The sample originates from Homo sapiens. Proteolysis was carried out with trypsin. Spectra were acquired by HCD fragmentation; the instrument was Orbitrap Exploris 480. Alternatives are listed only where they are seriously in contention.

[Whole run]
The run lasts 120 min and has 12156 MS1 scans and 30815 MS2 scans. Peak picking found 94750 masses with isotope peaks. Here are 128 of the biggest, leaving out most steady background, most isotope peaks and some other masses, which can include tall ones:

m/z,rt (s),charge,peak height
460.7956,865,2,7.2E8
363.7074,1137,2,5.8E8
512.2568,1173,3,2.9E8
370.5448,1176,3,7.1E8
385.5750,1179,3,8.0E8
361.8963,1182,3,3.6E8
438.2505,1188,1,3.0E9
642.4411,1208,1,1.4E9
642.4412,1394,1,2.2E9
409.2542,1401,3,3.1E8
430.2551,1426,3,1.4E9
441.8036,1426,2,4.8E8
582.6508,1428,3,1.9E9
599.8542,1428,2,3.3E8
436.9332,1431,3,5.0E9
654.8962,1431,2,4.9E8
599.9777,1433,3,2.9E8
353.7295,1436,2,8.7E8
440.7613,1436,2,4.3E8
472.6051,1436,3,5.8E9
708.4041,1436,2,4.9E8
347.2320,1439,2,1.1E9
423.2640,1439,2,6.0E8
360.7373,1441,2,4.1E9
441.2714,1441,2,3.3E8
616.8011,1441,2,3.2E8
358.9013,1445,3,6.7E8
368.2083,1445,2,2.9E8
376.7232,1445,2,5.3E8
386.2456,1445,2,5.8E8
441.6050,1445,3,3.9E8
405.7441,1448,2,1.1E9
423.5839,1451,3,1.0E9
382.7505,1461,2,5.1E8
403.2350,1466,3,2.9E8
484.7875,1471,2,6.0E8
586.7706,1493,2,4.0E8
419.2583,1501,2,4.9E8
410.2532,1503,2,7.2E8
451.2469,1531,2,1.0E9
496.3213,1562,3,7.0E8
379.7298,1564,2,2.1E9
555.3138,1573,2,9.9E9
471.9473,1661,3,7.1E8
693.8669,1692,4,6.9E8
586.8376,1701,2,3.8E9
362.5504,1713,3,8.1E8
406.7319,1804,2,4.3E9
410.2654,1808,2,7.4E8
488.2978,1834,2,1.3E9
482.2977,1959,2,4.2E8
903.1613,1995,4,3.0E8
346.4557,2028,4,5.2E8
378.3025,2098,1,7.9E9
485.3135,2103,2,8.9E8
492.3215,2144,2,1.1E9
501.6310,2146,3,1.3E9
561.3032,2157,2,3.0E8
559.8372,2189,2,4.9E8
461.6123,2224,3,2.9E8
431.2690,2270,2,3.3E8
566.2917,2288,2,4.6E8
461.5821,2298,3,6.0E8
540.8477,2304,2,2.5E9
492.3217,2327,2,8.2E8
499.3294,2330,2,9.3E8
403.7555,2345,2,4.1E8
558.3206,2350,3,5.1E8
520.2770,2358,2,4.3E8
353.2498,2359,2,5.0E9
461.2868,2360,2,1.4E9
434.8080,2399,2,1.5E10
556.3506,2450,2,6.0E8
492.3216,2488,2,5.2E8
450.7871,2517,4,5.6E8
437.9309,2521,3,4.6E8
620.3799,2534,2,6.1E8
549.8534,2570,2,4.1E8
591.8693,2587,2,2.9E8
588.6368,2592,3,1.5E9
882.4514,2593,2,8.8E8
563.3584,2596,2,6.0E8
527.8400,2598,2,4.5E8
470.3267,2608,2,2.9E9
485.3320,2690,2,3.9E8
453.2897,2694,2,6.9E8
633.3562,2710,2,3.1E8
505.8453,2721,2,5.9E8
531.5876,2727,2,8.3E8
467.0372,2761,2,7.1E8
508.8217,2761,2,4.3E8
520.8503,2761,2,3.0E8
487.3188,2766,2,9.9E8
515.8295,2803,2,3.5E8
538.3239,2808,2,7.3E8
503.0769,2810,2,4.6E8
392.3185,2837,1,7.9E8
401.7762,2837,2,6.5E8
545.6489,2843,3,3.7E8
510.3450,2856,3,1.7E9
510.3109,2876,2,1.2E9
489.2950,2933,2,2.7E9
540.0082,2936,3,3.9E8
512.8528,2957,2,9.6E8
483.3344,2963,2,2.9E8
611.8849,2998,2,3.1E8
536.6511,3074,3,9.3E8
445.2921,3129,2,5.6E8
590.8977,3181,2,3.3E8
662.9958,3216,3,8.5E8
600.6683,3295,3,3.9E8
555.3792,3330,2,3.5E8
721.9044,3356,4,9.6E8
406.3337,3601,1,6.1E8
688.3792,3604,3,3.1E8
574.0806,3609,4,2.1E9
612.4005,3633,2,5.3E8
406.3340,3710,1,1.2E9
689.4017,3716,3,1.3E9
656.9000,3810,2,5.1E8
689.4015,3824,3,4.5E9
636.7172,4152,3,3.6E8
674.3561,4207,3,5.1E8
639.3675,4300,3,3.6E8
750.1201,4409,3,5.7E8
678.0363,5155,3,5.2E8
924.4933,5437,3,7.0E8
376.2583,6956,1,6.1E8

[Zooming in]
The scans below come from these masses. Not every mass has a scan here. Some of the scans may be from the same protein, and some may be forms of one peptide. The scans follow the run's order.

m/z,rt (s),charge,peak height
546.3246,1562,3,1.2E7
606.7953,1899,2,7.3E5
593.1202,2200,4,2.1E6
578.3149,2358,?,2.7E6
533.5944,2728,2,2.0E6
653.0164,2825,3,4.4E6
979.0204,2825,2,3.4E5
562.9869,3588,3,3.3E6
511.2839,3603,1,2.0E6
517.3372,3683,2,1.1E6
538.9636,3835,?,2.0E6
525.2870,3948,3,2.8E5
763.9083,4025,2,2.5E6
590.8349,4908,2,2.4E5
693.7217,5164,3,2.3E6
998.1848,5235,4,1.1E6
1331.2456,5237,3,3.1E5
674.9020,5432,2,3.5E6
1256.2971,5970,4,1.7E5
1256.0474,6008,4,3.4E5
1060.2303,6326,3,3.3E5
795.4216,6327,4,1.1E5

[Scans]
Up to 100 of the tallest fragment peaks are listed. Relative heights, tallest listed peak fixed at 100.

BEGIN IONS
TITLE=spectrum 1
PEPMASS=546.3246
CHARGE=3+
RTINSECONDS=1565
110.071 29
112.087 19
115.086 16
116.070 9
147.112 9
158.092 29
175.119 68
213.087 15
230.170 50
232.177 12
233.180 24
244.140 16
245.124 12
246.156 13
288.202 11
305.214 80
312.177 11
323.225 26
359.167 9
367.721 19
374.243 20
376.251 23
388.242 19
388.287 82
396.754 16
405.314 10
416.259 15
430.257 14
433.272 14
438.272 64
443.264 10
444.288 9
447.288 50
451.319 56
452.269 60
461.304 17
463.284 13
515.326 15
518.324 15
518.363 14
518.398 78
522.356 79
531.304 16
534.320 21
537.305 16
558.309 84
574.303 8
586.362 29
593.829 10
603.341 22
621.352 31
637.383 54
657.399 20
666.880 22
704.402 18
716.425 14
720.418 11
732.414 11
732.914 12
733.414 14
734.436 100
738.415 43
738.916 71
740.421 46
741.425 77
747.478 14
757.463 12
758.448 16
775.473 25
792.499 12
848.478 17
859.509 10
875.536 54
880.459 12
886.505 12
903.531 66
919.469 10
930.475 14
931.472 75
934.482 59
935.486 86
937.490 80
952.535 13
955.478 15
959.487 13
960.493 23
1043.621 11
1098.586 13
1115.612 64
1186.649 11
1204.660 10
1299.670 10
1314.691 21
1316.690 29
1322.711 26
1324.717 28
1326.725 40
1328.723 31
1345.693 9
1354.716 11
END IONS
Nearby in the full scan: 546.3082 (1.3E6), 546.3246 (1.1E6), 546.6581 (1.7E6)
Assignments: 451.319 [y1], 522.356 [y2], 637.383 [y3], 734.436 [y4], 367.721 [y4 2+], 775.473 [b5], 388.242 [b5 2+], 903.531 [b6], 452.269 [b6 2+], 1115.612 [b8], 558.309 [b8 2+], 1186.649 [b9], 593.829 [b9 2+], 716.425 [y4-H2O], 515.326 [b2-NH3], 586.362 [b3-NH3], 657.399 [b4-NH3], 757.463 [b5-H2O], 758.448 [b5-NH3], 886.505 [b6-NH3], 443.264 [b6-H2O 2+], 1098.586 [b8-NH3], 747.478 [a5], 875.536 [a6], 112.087 [imm R-NH3], 305.214 [cleaved tag]
Peptide call: [TMTpro]-RAAATQPDAK[TMTpro]
Confidence in the match: 99%

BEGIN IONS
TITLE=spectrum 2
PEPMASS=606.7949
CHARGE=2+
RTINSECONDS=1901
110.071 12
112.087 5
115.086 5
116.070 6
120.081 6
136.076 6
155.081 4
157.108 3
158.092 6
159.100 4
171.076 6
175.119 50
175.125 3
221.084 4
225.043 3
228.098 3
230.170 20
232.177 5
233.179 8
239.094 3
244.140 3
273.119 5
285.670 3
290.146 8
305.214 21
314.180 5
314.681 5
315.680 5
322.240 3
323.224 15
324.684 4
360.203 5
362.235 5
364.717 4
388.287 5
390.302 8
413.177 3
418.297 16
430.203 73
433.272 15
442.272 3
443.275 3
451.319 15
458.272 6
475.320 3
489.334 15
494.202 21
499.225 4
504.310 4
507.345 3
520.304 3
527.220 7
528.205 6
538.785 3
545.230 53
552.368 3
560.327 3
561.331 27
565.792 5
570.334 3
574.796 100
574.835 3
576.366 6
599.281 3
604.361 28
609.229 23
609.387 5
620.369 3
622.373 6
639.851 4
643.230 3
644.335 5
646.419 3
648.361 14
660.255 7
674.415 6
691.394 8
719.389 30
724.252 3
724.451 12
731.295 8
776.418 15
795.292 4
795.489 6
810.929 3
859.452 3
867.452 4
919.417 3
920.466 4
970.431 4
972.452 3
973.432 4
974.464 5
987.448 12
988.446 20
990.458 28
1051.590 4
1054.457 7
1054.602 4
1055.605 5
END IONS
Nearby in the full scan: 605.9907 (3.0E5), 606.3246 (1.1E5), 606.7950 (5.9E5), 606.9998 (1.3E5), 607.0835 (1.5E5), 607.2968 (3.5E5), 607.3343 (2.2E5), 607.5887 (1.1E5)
Assignments: 175.119 [y1], 290.146 [y2], 494.202 [y4], 609.229 [y5], 724.252 [y6], 795.292 [y7], 418.297 [b1], 489.334 [b2], 604.361 [b3], 719.389 [b4], 157.108 [y1-H2O], 158.092 [y1-NH3], 273.119 [y2-NH3], 430.203 [y4-CH4SO], 239.094 [y4-NH3 2+], 545.230 [y5-CH4SO], 660.255 [y6-CH4SO], 731.295 [y7-CH4SO], 859.452 [b6-CH4SO], 390.302 [a1], 576.366 [a3], 691.394 [a4], 574.796 [prec-CH4SO 2+], 112.087 [imm R-NH3], 305.214 [cleaved tag]
Peptide call: [TMTpro]-LADDGM[Oxidation]DR
Confidence in the match: 99%

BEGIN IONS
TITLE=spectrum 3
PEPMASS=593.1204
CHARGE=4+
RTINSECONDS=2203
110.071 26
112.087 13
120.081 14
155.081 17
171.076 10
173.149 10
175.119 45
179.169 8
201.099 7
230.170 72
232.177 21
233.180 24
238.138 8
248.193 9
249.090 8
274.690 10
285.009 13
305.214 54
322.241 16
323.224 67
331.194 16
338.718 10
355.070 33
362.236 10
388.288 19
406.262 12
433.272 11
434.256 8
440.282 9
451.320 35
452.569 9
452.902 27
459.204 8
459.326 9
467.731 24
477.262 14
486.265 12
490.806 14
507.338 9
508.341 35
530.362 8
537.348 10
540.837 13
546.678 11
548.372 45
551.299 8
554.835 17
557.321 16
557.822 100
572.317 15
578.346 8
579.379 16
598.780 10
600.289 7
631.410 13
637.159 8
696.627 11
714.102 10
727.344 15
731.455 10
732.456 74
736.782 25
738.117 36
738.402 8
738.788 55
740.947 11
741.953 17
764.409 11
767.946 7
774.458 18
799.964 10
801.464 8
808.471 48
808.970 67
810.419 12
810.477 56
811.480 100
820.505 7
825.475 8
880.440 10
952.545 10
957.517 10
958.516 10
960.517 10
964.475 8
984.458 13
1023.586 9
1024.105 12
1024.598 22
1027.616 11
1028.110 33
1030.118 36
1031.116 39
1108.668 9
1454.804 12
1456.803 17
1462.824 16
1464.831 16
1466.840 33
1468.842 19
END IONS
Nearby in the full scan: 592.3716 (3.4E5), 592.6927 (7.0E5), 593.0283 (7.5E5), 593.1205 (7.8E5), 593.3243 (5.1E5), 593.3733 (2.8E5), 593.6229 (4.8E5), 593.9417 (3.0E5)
Assignments: 451.320 [y1], 548.372 [y2], 274.690 [y2 2+], 732.456 [y4], 631.410 [y6 2+], 434.256 [b1], 490.806 [b3 2+], 1108.668 [b4], 554.835 [b4 2+], 546.678 [b6 3+], 530.362 [y2-H2O], 406.262 [a1], 305.214 [cleaved tag]
Peptide call: [TMTpro]-EK[TMTpro]NQPK[TMTpro]PSPK[TMTpro]
Confidence in the match: 90%

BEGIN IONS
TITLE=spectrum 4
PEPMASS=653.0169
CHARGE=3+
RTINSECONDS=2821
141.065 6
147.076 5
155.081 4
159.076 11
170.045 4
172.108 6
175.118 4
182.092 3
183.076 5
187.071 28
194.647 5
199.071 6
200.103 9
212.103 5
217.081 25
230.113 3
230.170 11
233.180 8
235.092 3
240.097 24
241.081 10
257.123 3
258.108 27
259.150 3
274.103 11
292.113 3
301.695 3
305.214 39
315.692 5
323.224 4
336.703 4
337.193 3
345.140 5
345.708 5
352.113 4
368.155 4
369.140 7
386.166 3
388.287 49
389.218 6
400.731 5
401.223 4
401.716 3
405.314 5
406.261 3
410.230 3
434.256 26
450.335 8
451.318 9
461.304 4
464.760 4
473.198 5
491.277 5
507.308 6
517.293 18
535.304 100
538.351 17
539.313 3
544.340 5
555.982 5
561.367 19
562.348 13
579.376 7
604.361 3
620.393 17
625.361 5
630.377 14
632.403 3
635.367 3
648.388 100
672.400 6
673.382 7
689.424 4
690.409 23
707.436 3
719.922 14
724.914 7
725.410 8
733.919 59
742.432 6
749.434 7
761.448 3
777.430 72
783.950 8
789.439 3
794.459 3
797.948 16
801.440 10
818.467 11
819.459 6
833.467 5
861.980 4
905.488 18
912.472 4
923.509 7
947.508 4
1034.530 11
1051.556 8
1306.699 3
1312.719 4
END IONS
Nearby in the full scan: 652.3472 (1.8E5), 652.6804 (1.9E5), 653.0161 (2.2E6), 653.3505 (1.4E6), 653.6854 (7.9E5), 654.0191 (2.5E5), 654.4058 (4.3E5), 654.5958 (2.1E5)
Assignments: 235.092 [y2], 292.113 [y3], 923.509 [y6], 434.256 [b1], 535.304 [b2], 648.388 [b3], 777.430 [b4], 905.488 [b5], 1034.530 [b6], 733.919 [b7 2+], 797.948 [b8 2+], 833.467 [b9 2+], 861.980 [b10 2+], 217.081 [y2-H2O], 274.103 [y3-H2O], 345.140 [y4-H2O], 473.198 [y5-H2O], 517.293 [b2-H2O], 630.377 [b3-H2O], 724.914 [b7-H2O 2+], 725.410 [b7-NH3 2+], 789.439 [b8-NH3 2+], 406.261 [a1], 507.308 [a2], 620.393 [a3], 749.434 [a4], 159.076 [internal GE-CO], 172.108 [internal QA-CO], 187.071 [internal GE], 200.103 [internal QA], 230.113 [internal EQ-CO], 240.097 [internal EQ-H2O], 257.123 [internal QAG], 258.108 [internal EQ], 386.166 [internal QAGE], 544.340 [internal EK[TMTpro]-H2O], 561.367 [internal K[TMTpro]Q], 562.348 [internal EK[TMTpro]], 632.403 [internal K[TMTpro]QA], 672.400 [internal QEK[TMTpro]-H2O], 689.424 [internal K[TMTpro]QAG], 690.409 [internal QEK[TMTpro]], 761.448 [internal EK[TMTpro]QA], 818.467 [internal QEK[TMTpro]Q], 305.214 [cleaved tag]
Peptide call: [TMTpro]-ETIEQEK[TMTpro]QAGES
Confidence in the match: 99%

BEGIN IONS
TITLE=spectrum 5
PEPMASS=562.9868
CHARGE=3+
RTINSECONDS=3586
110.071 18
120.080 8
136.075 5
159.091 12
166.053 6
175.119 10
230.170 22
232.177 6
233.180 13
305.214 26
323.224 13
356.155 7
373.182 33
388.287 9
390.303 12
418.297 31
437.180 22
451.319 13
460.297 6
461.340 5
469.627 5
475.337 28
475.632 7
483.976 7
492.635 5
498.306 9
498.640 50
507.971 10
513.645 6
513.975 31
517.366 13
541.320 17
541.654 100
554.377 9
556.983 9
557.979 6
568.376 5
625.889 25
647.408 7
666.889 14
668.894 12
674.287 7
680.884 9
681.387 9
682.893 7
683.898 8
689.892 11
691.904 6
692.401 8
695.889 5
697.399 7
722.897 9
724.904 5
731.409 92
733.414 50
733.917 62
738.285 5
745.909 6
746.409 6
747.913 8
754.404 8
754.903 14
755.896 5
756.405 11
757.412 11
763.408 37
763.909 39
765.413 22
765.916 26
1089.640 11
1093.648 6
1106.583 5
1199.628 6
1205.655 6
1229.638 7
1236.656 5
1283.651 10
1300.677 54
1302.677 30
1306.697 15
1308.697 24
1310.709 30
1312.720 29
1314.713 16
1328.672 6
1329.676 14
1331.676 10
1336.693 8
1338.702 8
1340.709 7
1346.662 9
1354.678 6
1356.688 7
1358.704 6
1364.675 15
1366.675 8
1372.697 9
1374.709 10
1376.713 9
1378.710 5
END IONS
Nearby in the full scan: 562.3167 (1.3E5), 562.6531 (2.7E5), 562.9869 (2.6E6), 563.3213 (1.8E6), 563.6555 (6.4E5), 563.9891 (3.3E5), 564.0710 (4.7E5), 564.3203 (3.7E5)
Assignments: 166.053 [y1], 437.180 [y3], 738.285 [y5], 418.297 [b1], 517.366 [b2], 475.337 [b3 2+], 568.376 [b4 2+], 625.889 [b5 2+], 373.182 [y3-CH4SO], 674.287 [y5-CH4SO], 1106.583 [y6-CH4SO], 1205.655 [y7-CH4SO], 390.303 [a1], 541.654 [prec-CH4SO 3+], 556.983 [prec-H2O 3+], 159.091 [imm W], 305.214 [cleaved tag]
Peptide call: [TMTpro]-IVK[TMTpro]WDRDM[Oxidation]
Confidence in the match: 90%

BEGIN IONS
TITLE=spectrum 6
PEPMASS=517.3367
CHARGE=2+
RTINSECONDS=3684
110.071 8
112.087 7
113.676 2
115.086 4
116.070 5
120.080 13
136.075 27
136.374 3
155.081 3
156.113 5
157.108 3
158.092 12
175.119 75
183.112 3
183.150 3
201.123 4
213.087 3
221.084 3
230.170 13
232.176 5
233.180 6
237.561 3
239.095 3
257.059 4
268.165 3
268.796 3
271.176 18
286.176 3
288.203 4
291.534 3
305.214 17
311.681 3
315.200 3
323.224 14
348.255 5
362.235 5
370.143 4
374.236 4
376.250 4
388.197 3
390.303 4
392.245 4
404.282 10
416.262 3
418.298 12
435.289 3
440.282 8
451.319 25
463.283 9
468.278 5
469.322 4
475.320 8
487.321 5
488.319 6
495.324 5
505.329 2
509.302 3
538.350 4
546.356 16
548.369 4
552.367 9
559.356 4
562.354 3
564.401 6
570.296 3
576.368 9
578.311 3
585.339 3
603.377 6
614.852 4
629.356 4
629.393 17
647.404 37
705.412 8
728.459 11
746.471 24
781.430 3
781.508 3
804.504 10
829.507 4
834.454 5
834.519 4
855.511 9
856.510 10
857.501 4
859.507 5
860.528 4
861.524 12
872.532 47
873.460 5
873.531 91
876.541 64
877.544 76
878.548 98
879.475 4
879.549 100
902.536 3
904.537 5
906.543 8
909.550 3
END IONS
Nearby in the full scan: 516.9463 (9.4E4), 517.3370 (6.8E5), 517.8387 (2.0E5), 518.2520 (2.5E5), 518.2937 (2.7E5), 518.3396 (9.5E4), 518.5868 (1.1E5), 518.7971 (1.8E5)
Assignments: 175.119 [y1], 288.203 [y2], 488.319 [y4], 559.356 [y5], 362.235 [b1], 475.320 [b2], 546.356 [b3], 647.404 [b4], 746.471 [b5], 157.108 [y1-H2O], 158.092 [y1-NH3], 271.176 [y2-NH3], 629.393 [b4-H2O], 728.459 [b5-H2O], 112.087 [imm R-NH3], 305.214 [cleaved tag]
Peptide call: [TMTpro]-GLATVIR
Confidence in the match: 75%
Other candidates: something else (confidence 25%)

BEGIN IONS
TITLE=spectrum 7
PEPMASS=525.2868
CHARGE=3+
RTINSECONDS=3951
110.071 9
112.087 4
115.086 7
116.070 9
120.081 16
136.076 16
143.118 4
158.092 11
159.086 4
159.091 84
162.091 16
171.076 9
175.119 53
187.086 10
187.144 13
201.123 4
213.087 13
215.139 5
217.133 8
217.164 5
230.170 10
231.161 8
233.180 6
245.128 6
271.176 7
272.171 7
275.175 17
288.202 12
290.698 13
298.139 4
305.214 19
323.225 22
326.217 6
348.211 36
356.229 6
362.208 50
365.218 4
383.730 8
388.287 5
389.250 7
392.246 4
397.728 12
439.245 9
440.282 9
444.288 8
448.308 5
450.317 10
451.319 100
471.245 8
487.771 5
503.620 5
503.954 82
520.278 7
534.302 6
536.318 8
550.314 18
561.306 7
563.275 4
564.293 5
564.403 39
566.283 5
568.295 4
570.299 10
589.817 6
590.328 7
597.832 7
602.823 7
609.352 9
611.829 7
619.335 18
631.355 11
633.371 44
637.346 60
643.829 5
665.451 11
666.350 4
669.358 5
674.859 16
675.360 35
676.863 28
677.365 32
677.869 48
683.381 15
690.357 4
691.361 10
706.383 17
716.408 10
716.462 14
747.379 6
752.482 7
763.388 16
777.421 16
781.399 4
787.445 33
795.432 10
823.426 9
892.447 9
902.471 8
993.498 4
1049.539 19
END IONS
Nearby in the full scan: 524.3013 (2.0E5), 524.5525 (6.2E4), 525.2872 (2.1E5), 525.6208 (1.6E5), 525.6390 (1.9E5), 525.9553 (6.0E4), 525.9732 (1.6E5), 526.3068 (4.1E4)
Assignments: 175.119 [y1], 288.202 [y2], 389.250 [y3], 536.318 [y4], 633.371 [y5], 231.161 [b1 2+], 362.208 [b3 2+], 397.728 [b4 2+], 471.245 [b5 2+], 643.829 [b8 2+], 158.092 [y1-NH3], 271.176 [y2-NH3], 716.408 [y6-CH4SO], 787.445 [y7-CH4SO], 902.471 [y8-CH4SO], 1049.539 [y9-CH4SO], 706.383 [b3-NH3], 777.421 [b4-NH3], 691.361 [b9-H2O 2+], 503.954 [prec-CH4SO 3+], 112.087 [imm R-NH3], 120.081 [imm F], 305.214 [cleaved tag]
Peptide call: [TMTpro]-RFDAM[Oxidation]PFTLR
Confidence in the match: 99%
Likely also present: [TMTpro]-STGSWSTLK[TMTpro]/3 at m/z 525.64, with 451.319 [y1], 550.314 [b3], 564.403 [y2], 637.346 [b4], 665.451 [y3], 752.482 [y4], 823.426 [b5]

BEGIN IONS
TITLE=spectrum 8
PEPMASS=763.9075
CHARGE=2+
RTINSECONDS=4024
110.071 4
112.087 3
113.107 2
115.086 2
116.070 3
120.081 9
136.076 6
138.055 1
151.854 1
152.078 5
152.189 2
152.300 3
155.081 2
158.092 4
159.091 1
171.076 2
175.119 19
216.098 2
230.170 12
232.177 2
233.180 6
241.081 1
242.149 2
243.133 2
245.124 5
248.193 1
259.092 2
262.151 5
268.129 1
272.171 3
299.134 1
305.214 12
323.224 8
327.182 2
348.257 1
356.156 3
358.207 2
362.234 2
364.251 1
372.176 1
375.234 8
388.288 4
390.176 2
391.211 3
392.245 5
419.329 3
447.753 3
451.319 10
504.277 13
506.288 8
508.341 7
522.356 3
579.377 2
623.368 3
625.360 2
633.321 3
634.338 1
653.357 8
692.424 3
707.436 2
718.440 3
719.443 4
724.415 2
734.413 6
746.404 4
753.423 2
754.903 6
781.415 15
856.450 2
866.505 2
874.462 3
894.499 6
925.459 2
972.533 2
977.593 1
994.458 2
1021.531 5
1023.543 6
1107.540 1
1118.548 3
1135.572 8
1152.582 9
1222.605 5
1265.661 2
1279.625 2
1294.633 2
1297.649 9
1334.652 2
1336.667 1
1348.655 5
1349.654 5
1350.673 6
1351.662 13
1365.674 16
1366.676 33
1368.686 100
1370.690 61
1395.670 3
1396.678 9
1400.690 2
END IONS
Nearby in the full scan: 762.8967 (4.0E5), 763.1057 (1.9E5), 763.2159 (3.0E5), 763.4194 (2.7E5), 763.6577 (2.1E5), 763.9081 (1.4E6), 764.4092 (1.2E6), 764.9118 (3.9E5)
Assignments: 175.119 [y1], 262.151 [y2], 375.234 [y3], 504.277 [y4], 633.321 [y5], 746.404 [y6], 874.462 [y7], 1021.531 [y8], 1135.572 [y9], 392.245 [b1], 506.288 [b2], 653.357 [b3], 781.415 [b4], 894.499 [b5], 1023.543 [b6], 1152.582 [b7], 1265.661 [b8], 158.092 [y1-NH3], 245.124 [y2-NH3], 358.207 [y3-NH3], 856.450 [y7-H2O], 1118.548 [y9-NH3], 364.251 [a1], 625.360 [a3], 753.423 [a4], 866.505 [a5], 754.903 [prec-H2O 2+], 372.176 [internal LEE], 390.176 [internal NFQ], 112.087 [imm R-NH3], 120.081 [imm F], 305.214 [cleaved tag]
Peptide call: [TMTpro]-SNFQLEEISR
Confidence in the match: 99%

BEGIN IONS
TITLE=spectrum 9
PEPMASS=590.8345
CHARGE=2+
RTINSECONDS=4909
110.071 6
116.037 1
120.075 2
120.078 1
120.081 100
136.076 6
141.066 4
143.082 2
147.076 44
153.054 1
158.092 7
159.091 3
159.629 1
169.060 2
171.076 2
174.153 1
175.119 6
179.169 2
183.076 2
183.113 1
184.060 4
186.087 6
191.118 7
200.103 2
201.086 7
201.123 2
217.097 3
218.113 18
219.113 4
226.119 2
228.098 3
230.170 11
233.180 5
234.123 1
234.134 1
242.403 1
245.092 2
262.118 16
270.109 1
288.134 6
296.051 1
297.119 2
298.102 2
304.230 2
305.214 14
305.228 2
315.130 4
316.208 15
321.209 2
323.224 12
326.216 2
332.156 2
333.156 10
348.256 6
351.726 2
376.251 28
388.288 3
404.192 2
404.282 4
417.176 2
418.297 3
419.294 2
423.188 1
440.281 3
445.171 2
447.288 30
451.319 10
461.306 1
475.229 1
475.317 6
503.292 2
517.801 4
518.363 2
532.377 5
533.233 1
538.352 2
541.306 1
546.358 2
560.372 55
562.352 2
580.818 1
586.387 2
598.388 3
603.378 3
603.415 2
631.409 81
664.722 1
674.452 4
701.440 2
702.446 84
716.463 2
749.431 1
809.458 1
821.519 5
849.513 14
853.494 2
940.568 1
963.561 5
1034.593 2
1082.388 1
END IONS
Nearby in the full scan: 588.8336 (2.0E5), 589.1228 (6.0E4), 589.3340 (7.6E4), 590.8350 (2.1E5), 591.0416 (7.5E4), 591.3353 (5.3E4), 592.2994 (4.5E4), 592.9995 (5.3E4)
Assignments: 147.076 [y1], 218.113 [y2], 332.156 [y3], 376.251 [b1], 447.288 [b2], 560.372 [b3], 631.409 [b4], 702.446 [b5], 849.513 [b6], 963.561 [b7], 1034.593 [b8], 200.103 [y2-H2O], 201.086 [y2-NH3], 315.130 [y3-NH3], 533.233 [y5-NH3], 348.256 [a1], 419.294 [a2], 532.377 [a3], 603.415 [a4], 674.452 [a5], 821.519 [a6], 143.082 [internal AA], 158.092 [internal NA-CO], 186.087 [internal NA], 191.118 [internal AF-CO], 219.113 [internal AF], 234.123 [internal FN-CO], 262.118 [internal FN], 333.156 [internal AFN], 404.192 [internal AAFN], 120.081 [imm F], 305.214 [cleaved tag]
Peptide call: [TMTpro]-AALAAFNAQ
Confidence in the match: 99%

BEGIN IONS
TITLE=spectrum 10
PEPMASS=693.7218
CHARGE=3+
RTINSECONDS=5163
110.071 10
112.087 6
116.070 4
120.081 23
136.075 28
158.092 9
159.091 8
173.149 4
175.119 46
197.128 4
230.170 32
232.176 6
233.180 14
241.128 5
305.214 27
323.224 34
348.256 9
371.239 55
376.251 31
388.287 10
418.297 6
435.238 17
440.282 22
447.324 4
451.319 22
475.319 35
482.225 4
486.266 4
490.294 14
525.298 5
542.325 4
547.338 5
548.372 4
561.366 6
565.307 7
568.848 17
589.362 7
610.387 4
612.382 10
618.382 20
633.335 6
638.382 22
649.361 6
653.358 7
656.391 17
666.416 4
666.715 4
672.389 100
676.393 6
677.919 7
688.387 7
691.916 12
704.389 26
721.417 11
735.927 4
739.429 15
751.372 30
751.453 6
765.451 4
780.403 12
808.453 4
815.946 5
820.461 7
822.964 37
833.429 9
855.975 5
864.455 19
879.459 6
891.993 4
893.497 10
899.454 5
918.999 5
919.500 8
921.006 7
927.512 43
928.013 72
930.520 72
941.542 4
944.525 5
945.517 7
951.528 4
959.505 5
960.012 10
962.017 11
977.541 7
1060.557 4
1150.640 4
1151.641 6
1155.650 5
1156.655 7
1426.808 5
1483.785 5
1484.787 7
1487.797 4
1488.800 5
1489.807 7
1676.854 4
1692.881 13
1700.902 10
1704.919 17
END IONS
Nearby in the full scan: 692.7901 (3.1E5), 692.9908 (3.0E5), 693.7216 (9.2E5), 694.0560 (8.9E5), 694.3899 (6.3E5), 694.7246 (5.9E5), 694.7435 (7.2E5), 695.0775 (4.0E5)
Assignments: 175.119 [y1], 435.238 [y3], 688.387 [y8 2+], 376.251 [b1], 490.294 [b2], 589.362 [b3], 704.389 [b4], 568.848 [b5 2+], 618.382 [b6 2+], 691.916 [b7 2+], 765.451 [b8 2+], 822.964 [b9 2+], 158.092 [y1-NH3], 371.239 [y3-CH4SO], 486.266 [y4-CH4SO], 633.335 [y5-CH4SO], 780.403 [y6-CH4SO], 656.391 [y8-CH4SO 2+], 348.256 [a1], 561.366 [a3], 676.393 [a4], 672.389 [prec-CH4SO 3+], 112.087 [imm R-NH3], 120.081 [imm F], 305.214 [cleaved tag]
Peptide call: [TMTpro]-ANVDK[TMTpro]VFFDLM[Oxidation]R
Confidence in the match: 99%

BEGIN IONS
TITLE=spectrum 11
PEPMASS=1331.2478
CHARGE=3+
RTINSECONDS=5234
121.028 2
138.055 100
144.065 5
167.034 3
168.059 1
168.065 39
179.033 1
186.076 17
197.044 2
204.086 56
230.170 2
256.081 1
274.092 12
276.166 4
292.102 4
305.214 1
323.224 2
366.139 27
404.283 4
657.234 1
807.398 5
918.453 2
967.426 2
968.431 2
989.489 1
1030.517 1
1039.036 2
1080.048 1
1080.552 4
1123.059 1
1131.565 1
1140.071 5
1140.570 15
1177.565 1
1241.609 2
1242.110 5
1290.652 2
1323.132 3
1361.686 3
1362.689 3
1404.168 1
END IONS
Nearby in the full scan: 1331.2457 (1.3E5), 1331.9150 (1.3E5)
Assignments: 276.166 [y2], 404.283 [b1], 807.398 [b4], 967.426 [b5], 1177.565 [b7], 1290.652 [b8], 1361.686 [b9], 138.055 [oxonium HexNAc fragment], 144.065 [oxonium HexNAc fragment], 168.065 [oxonium HexNAc-2H2O], 186.076 [oxonium HexNAc-H2O], 204.086 [oxonium HexNAc], 274.092 [oxonium NeuAc-H2O], 292.102 [oxonium NeuAc], 366.139 [oxonium HexHexNAc], 657.234 [oxonium HexHexNAcNeuAc], 1140.071 [Y1 2+], 1241.609 [Y2 2+], 305.214 [cleaved tag], 968.431 [b5 iso1], 1140.570 [Y1 2+ iso1], 1242.110 [Y2 2+ iso1], 1362.689 [b9 iso1]
Peptide call: [TMTpro]-VC[Carbamidomethyl]QDC[Carbamidomethyl]PLLAPLN[Glycan:HexNAc4Hex5NeuAc1]DTR isolated at M+2
Confidence in the match: 90%

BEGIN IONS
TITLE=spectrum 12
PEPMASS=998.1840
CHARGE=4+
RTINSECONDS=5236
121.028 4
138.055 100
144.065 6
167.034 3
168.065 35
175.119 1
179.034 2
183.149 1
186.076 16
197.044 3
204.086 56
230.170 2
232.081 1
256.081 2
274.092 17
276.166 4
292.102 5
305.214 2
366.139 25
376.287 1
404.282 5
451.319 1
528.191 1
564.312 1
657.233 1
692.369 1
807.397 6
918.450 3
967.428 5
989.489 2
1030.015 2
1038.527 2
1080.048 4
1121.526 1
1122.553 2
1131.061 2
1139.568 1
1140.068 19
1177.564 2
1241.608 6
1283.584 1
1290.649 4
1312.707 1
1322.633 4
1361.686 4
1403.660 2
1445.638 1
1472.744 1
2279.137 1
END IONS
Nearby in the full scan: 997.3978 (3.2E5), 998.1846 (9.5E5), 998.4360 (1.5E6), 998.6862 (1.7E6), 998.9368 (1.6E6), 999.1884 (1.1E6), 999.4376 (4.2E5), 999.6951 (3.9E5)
Assignments: 175.119 [y1], 276.166 [y2], 404.282 [b1], 564.312 [b2], 692.369 [b3], 807.397 [b4], 967.428 [b5], 1177.564 [b7], 1290.649 [b8], 1361.686 [b9], 376.287 [a1], 138.055 [oxonium HexNAc fragment], 144.065 [oxonium HexNAc fragment], 168.065 [oxonium HexNAc-2H2O], 186.076 [oxonium HexNAc-H2O], 204.086 [oxonium HexNAc], 274.092 [oxonium NeuAc-H2O], 292.102 [oxonium NeuAc], 366.139 [oxonium HexHexNAc], 528.191 [oxonium Hex2HexNAc], 657.233 [oxonium HexHexNAcNeuAc], 1038.527 [Y0 2+], 1140.068 [Y1 2+], 1241.608 [Y2 2+], 1322.633 [Y3 2+], 1403.660 [Y4 2+], 2279.137 [Y1], 305.214 [cleaved tag]
Peptide call: [TMTpro]-VC[Carbamidomethyl]QDC[Carbamidomethyl]PLLAPLN[Glycan:HexNAc4Hex5NeuAc1]DTR
Confidence in the match: 90%

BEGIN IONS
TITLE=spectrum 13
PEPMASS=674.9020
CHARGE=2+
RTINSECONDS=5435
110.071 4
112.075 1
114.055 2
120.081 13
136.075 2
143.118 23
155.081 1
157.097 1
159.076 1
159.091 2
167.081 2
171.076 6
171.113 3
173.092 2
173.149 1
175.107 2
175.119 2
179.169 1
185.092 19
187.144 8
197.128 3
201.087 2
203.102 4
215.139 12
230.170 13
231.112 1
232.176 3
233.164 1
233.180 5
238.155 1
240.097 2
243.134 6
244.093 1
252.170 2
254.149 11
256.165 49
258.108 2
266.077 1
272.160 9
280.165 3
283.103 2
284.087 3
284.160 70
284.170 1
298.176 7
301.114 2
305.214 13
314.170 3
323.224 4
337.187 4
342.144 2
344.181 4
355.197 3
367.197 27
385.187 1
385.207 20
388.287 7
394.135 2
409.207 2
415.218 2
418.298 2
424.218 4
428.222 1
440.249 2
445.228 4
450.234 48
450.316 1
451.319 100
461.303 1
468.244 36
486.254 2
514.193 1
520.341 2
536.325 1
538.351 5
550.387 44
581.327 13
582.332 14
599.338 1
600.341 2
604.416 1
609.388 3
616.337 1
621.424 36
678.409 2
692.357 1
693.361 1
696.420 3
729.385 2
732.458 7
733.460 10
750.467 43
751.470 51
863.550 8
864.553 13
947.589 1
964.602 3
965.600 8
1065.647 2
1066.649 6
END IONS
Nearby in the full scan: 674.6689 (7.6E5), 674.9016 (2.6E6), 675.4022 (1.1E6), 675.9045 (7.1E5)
Assignments: 451.319 [y1], 550.387 [y2], 621.424 [y3], 750.467 [y4], 863.550 [y5], 964.602 [y6], 1065.647 [y7], 114.055 [b1], 171.076 [b2], 284.160 [b3], 385.207 [b4], 486.254 [b5], 599.338 [b6], 732.458 [y4-H2O], 367.197 [b4-H2O], 468.244 [b5-H2O], 581.327 [b6-H2O], 256.165 [a3], 143.118 [internal GI-CO], 171.113 [internal GI], 173.092 [internal EA-CO], 175.107 [internal TT-CO], 185.092 [internal TT-H2O], 187.144 [internal IT-CO], 197.128 [internal IT-H2O], 201.087 [internal EA], 203.102 [internal TT], 215.139 [internal IT], 243.134 [internal IE], 254.149 [internal GIT-H2O], 272.160 [internal GIT], 314.170 [internal IEA], 344.181 [internal TIE], 415.218 [internal TIEA], 445.228 [internal TTIE], 305.214 [cleaved tag]
Peptide call: [Acetyl]-AGITTIEAVK[TMTpro]
Confidence in the match: 99%

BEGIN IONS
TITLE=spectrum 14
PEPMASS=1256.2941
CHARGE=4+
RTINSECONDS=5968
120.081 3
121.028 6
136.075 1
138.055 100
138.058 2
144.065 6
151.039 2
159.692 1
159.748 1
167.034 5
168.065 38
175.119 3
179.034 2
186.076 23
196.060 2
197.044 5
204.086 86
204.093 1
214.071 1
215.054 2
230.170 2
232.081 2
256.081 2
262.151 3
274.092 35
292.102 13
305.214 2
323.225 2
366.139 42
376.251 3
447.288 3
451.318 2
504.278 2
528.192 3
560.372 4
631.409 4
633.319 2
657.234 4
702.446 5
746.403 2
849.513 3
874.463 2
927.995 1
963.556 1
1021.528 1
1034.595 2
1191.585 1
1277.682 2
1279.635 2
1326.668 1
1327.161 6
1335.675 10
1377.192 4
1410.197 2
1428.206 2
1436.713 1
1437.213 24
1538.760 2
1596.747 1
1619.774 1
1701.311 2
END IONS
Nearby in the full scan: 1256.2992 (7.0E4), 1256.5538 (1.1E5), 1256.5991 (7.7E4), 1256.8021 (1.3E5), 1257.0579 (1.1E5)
Assignments: nothing assigned
Peptide call: none found

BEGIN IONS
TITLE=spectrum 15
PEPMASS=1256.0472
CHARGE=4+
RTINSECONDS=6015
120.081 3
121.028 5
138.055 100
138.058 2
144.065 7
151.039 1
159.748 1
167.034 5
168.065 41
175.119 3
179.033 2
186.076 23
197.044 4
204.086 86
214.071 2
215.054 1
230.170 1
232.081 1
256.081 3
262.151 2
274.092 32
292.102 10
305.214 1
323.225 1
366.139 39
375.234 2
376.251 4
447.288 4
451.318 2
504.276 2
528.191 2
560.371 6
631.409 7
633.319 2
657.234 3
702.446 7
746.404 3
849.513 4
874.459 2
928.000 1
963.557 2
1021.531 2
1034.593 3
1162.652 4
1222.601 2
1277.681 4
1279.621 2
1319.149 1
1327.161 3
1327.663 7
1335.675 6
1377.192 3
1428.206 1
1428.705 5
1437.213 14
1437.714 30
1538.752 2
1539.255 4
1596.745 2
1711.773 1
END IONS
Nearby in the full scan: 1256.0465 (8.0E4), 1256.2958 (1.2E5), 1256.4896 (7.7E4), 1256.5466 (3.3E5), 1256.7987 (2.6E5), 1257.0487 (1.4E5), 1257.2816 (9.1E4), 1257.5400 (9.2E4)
Assignments: nothing assigned
Peptide call: no peptide assigned

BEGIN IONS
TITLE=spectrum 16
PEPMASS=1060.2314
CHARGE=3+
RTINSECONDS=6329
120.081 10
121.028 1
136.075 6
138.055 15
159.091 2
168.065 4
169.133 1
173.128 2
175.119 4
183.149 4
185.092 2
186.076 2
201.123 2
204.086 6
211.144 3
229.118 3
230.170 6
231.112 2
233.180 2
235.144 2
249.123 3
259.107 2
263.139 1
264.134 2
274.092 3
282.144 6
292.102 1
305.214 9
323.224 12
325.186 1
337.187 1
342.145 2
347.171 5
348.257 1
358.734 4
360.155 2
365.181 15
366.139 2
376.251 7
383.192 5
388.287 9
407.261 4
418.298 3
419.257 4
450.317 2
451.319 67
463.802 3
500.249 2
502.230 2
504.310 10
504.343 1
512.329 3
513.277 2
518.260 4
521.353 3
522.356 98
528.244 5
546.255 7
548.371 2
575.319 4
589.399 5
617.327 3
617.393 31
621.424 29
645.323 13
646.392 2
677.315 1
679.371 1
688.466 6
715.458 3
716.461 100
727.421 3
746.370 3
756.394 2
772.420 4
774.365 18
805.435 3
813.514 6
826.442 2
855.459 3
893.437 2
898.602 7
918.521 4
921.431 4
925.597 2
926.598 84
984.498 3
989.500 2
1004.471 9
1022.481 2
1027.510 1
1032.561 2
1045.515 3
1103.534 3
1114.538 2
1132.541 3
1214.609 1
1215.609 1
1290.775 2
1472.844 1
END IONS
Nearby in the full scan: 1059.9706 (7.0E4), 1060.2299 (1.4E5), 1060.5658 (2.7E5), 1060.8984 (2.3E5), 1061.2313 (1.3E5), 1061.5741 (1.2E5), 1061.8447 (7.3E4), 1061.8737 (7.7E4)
Assignments: 451.319 [y1], 522.356 [y2], 621.424 [y3], 772.420 [y4], 1045.515 [y7], 1132.541 [y8], 376.251 [b1], 504.310 [b2], 617.393 [b3], 716.461 [b4], 813.514 [b5], 926.598 [b6], 504.343 [y2-H2O], 1027.510 [y7-H2O], 1114.538 [y8-H2O], 1290.775 [b10-H2O], 348.257 [a1], 589.399 [a3], 688.466 [a4], 898.602 [a6], 173.128 [internal TV-CO], 183.149 [internal PL-CO], 185.092 [internal PS], 201.123 [internal TV], 211.144 [internal PL], 229.118 [internal VE], 231.112 [internal FT-H2O], 235.144 [internal YV-CO], 249.123 [internal FT], 263.139 [internal YV], 264.134 [internal PPS-H2O], 282.144 [internal PPS], 383.192 [internal PPST], 546.255 [internal PPSTY], 645.323 [internal PPSTYV], 677.315 [internal PSTYVE], 120.081 [imm F], 136.075 [imm Y], 305.214 [cleaved tag]
Peptide call: [TMTpro]-AQLVPLPPSTYVEFTVSGTDC[Trioxidation]VAK[TMTpro]
Confidence in the match: 90%

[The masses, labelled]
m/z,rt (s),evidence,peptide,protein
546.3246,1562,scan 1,[TMTpro]-RAAATQPDAK[TMTpro],SND1
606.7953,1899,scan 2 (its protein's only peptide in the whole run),[TMTpro]-LADDGM[Oxidation]DR,ECM2 (rests on one peptide)
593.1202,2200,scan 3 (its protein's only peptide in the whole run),[TMTpro]-EK[TMTpro]NQPK[TMTpro]PSPK[TMTpro],LRPAP1 (rests on one peptide)
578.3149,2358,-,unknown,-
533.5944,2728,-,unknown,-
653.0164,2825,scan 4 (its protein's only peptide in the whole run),[TMTpro]-ETIEQEK[TMTpro]QAGES,TMSB4X (rests on one peptide)
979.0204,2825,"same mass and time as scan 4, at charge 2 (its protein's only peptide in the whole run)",[TMTpro]-ETIEQEK[TMTpro]QAGES,TMSB4X (rests on one peptide)
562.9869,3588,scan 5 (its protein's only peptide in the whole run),[TMTpro]-IVK[TMTpro]WDRDM[Oxidation],B2M (rests on one peptide)
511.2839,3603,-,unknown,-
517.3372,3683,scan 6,[TMTpro]-GLATVIR (uncertain),"SND1, if the peptide is right"
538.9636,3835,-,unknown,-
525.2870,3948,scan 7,[TMTpro]-RFDAM[Oxidation]PFTLR,PA2G4
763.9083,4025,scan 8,[TMTpro]-SNFQLEEISR,AHSG
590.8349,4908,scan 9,[TMTpro]-AALAAFNAQ,AHSG
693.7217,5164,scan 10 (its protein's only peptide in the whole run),[TMTpro]-ANVDK[TMTpro]VFFDLM[Oxidation]R,RALA (or a close relative) (rests on one peptide)
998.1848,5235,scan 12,[TMTpro]-VC[Carbamidomethyl]QDC[Carbamidomethyl]PLLAPLN[Glycan:HexNAc4Hex5NeuAc1]DTR,AHSG
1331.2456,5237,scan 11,[TMTpro]-VC[Carbamidomethyl]QDC[Carbamidomethyl]PLLAPLN[Glycan:HexNAc4Hex5NeuAc1]DTR isolated at M+2,AHSG
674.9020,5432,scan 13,[Acetyl]-AGITTIEAVK[TMTpro],TPM3 (or a close relative)
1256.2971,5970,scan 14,unknown,-
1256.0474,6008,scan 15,unknown,-
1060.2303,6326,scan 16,[TMTpro]-AQLVPLPPSTYVEFTVSGTDC[Trioxidation]VAK[TMTpro],AHSG
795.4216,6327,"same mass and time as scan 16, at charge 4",[TMTpro]-AQLVPLPPSTYVEFTVSGTDC[Trioxidation]VAK[TMTpro],AHSG

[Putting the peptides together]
- Scans 8, 9, 11, 12 and 16: 4 peptides of Alpha-2-HS-glycoprotein (AHSG, P02765). These scans cover residues 145-159, 166-174 and 178-211 of its 367 residues.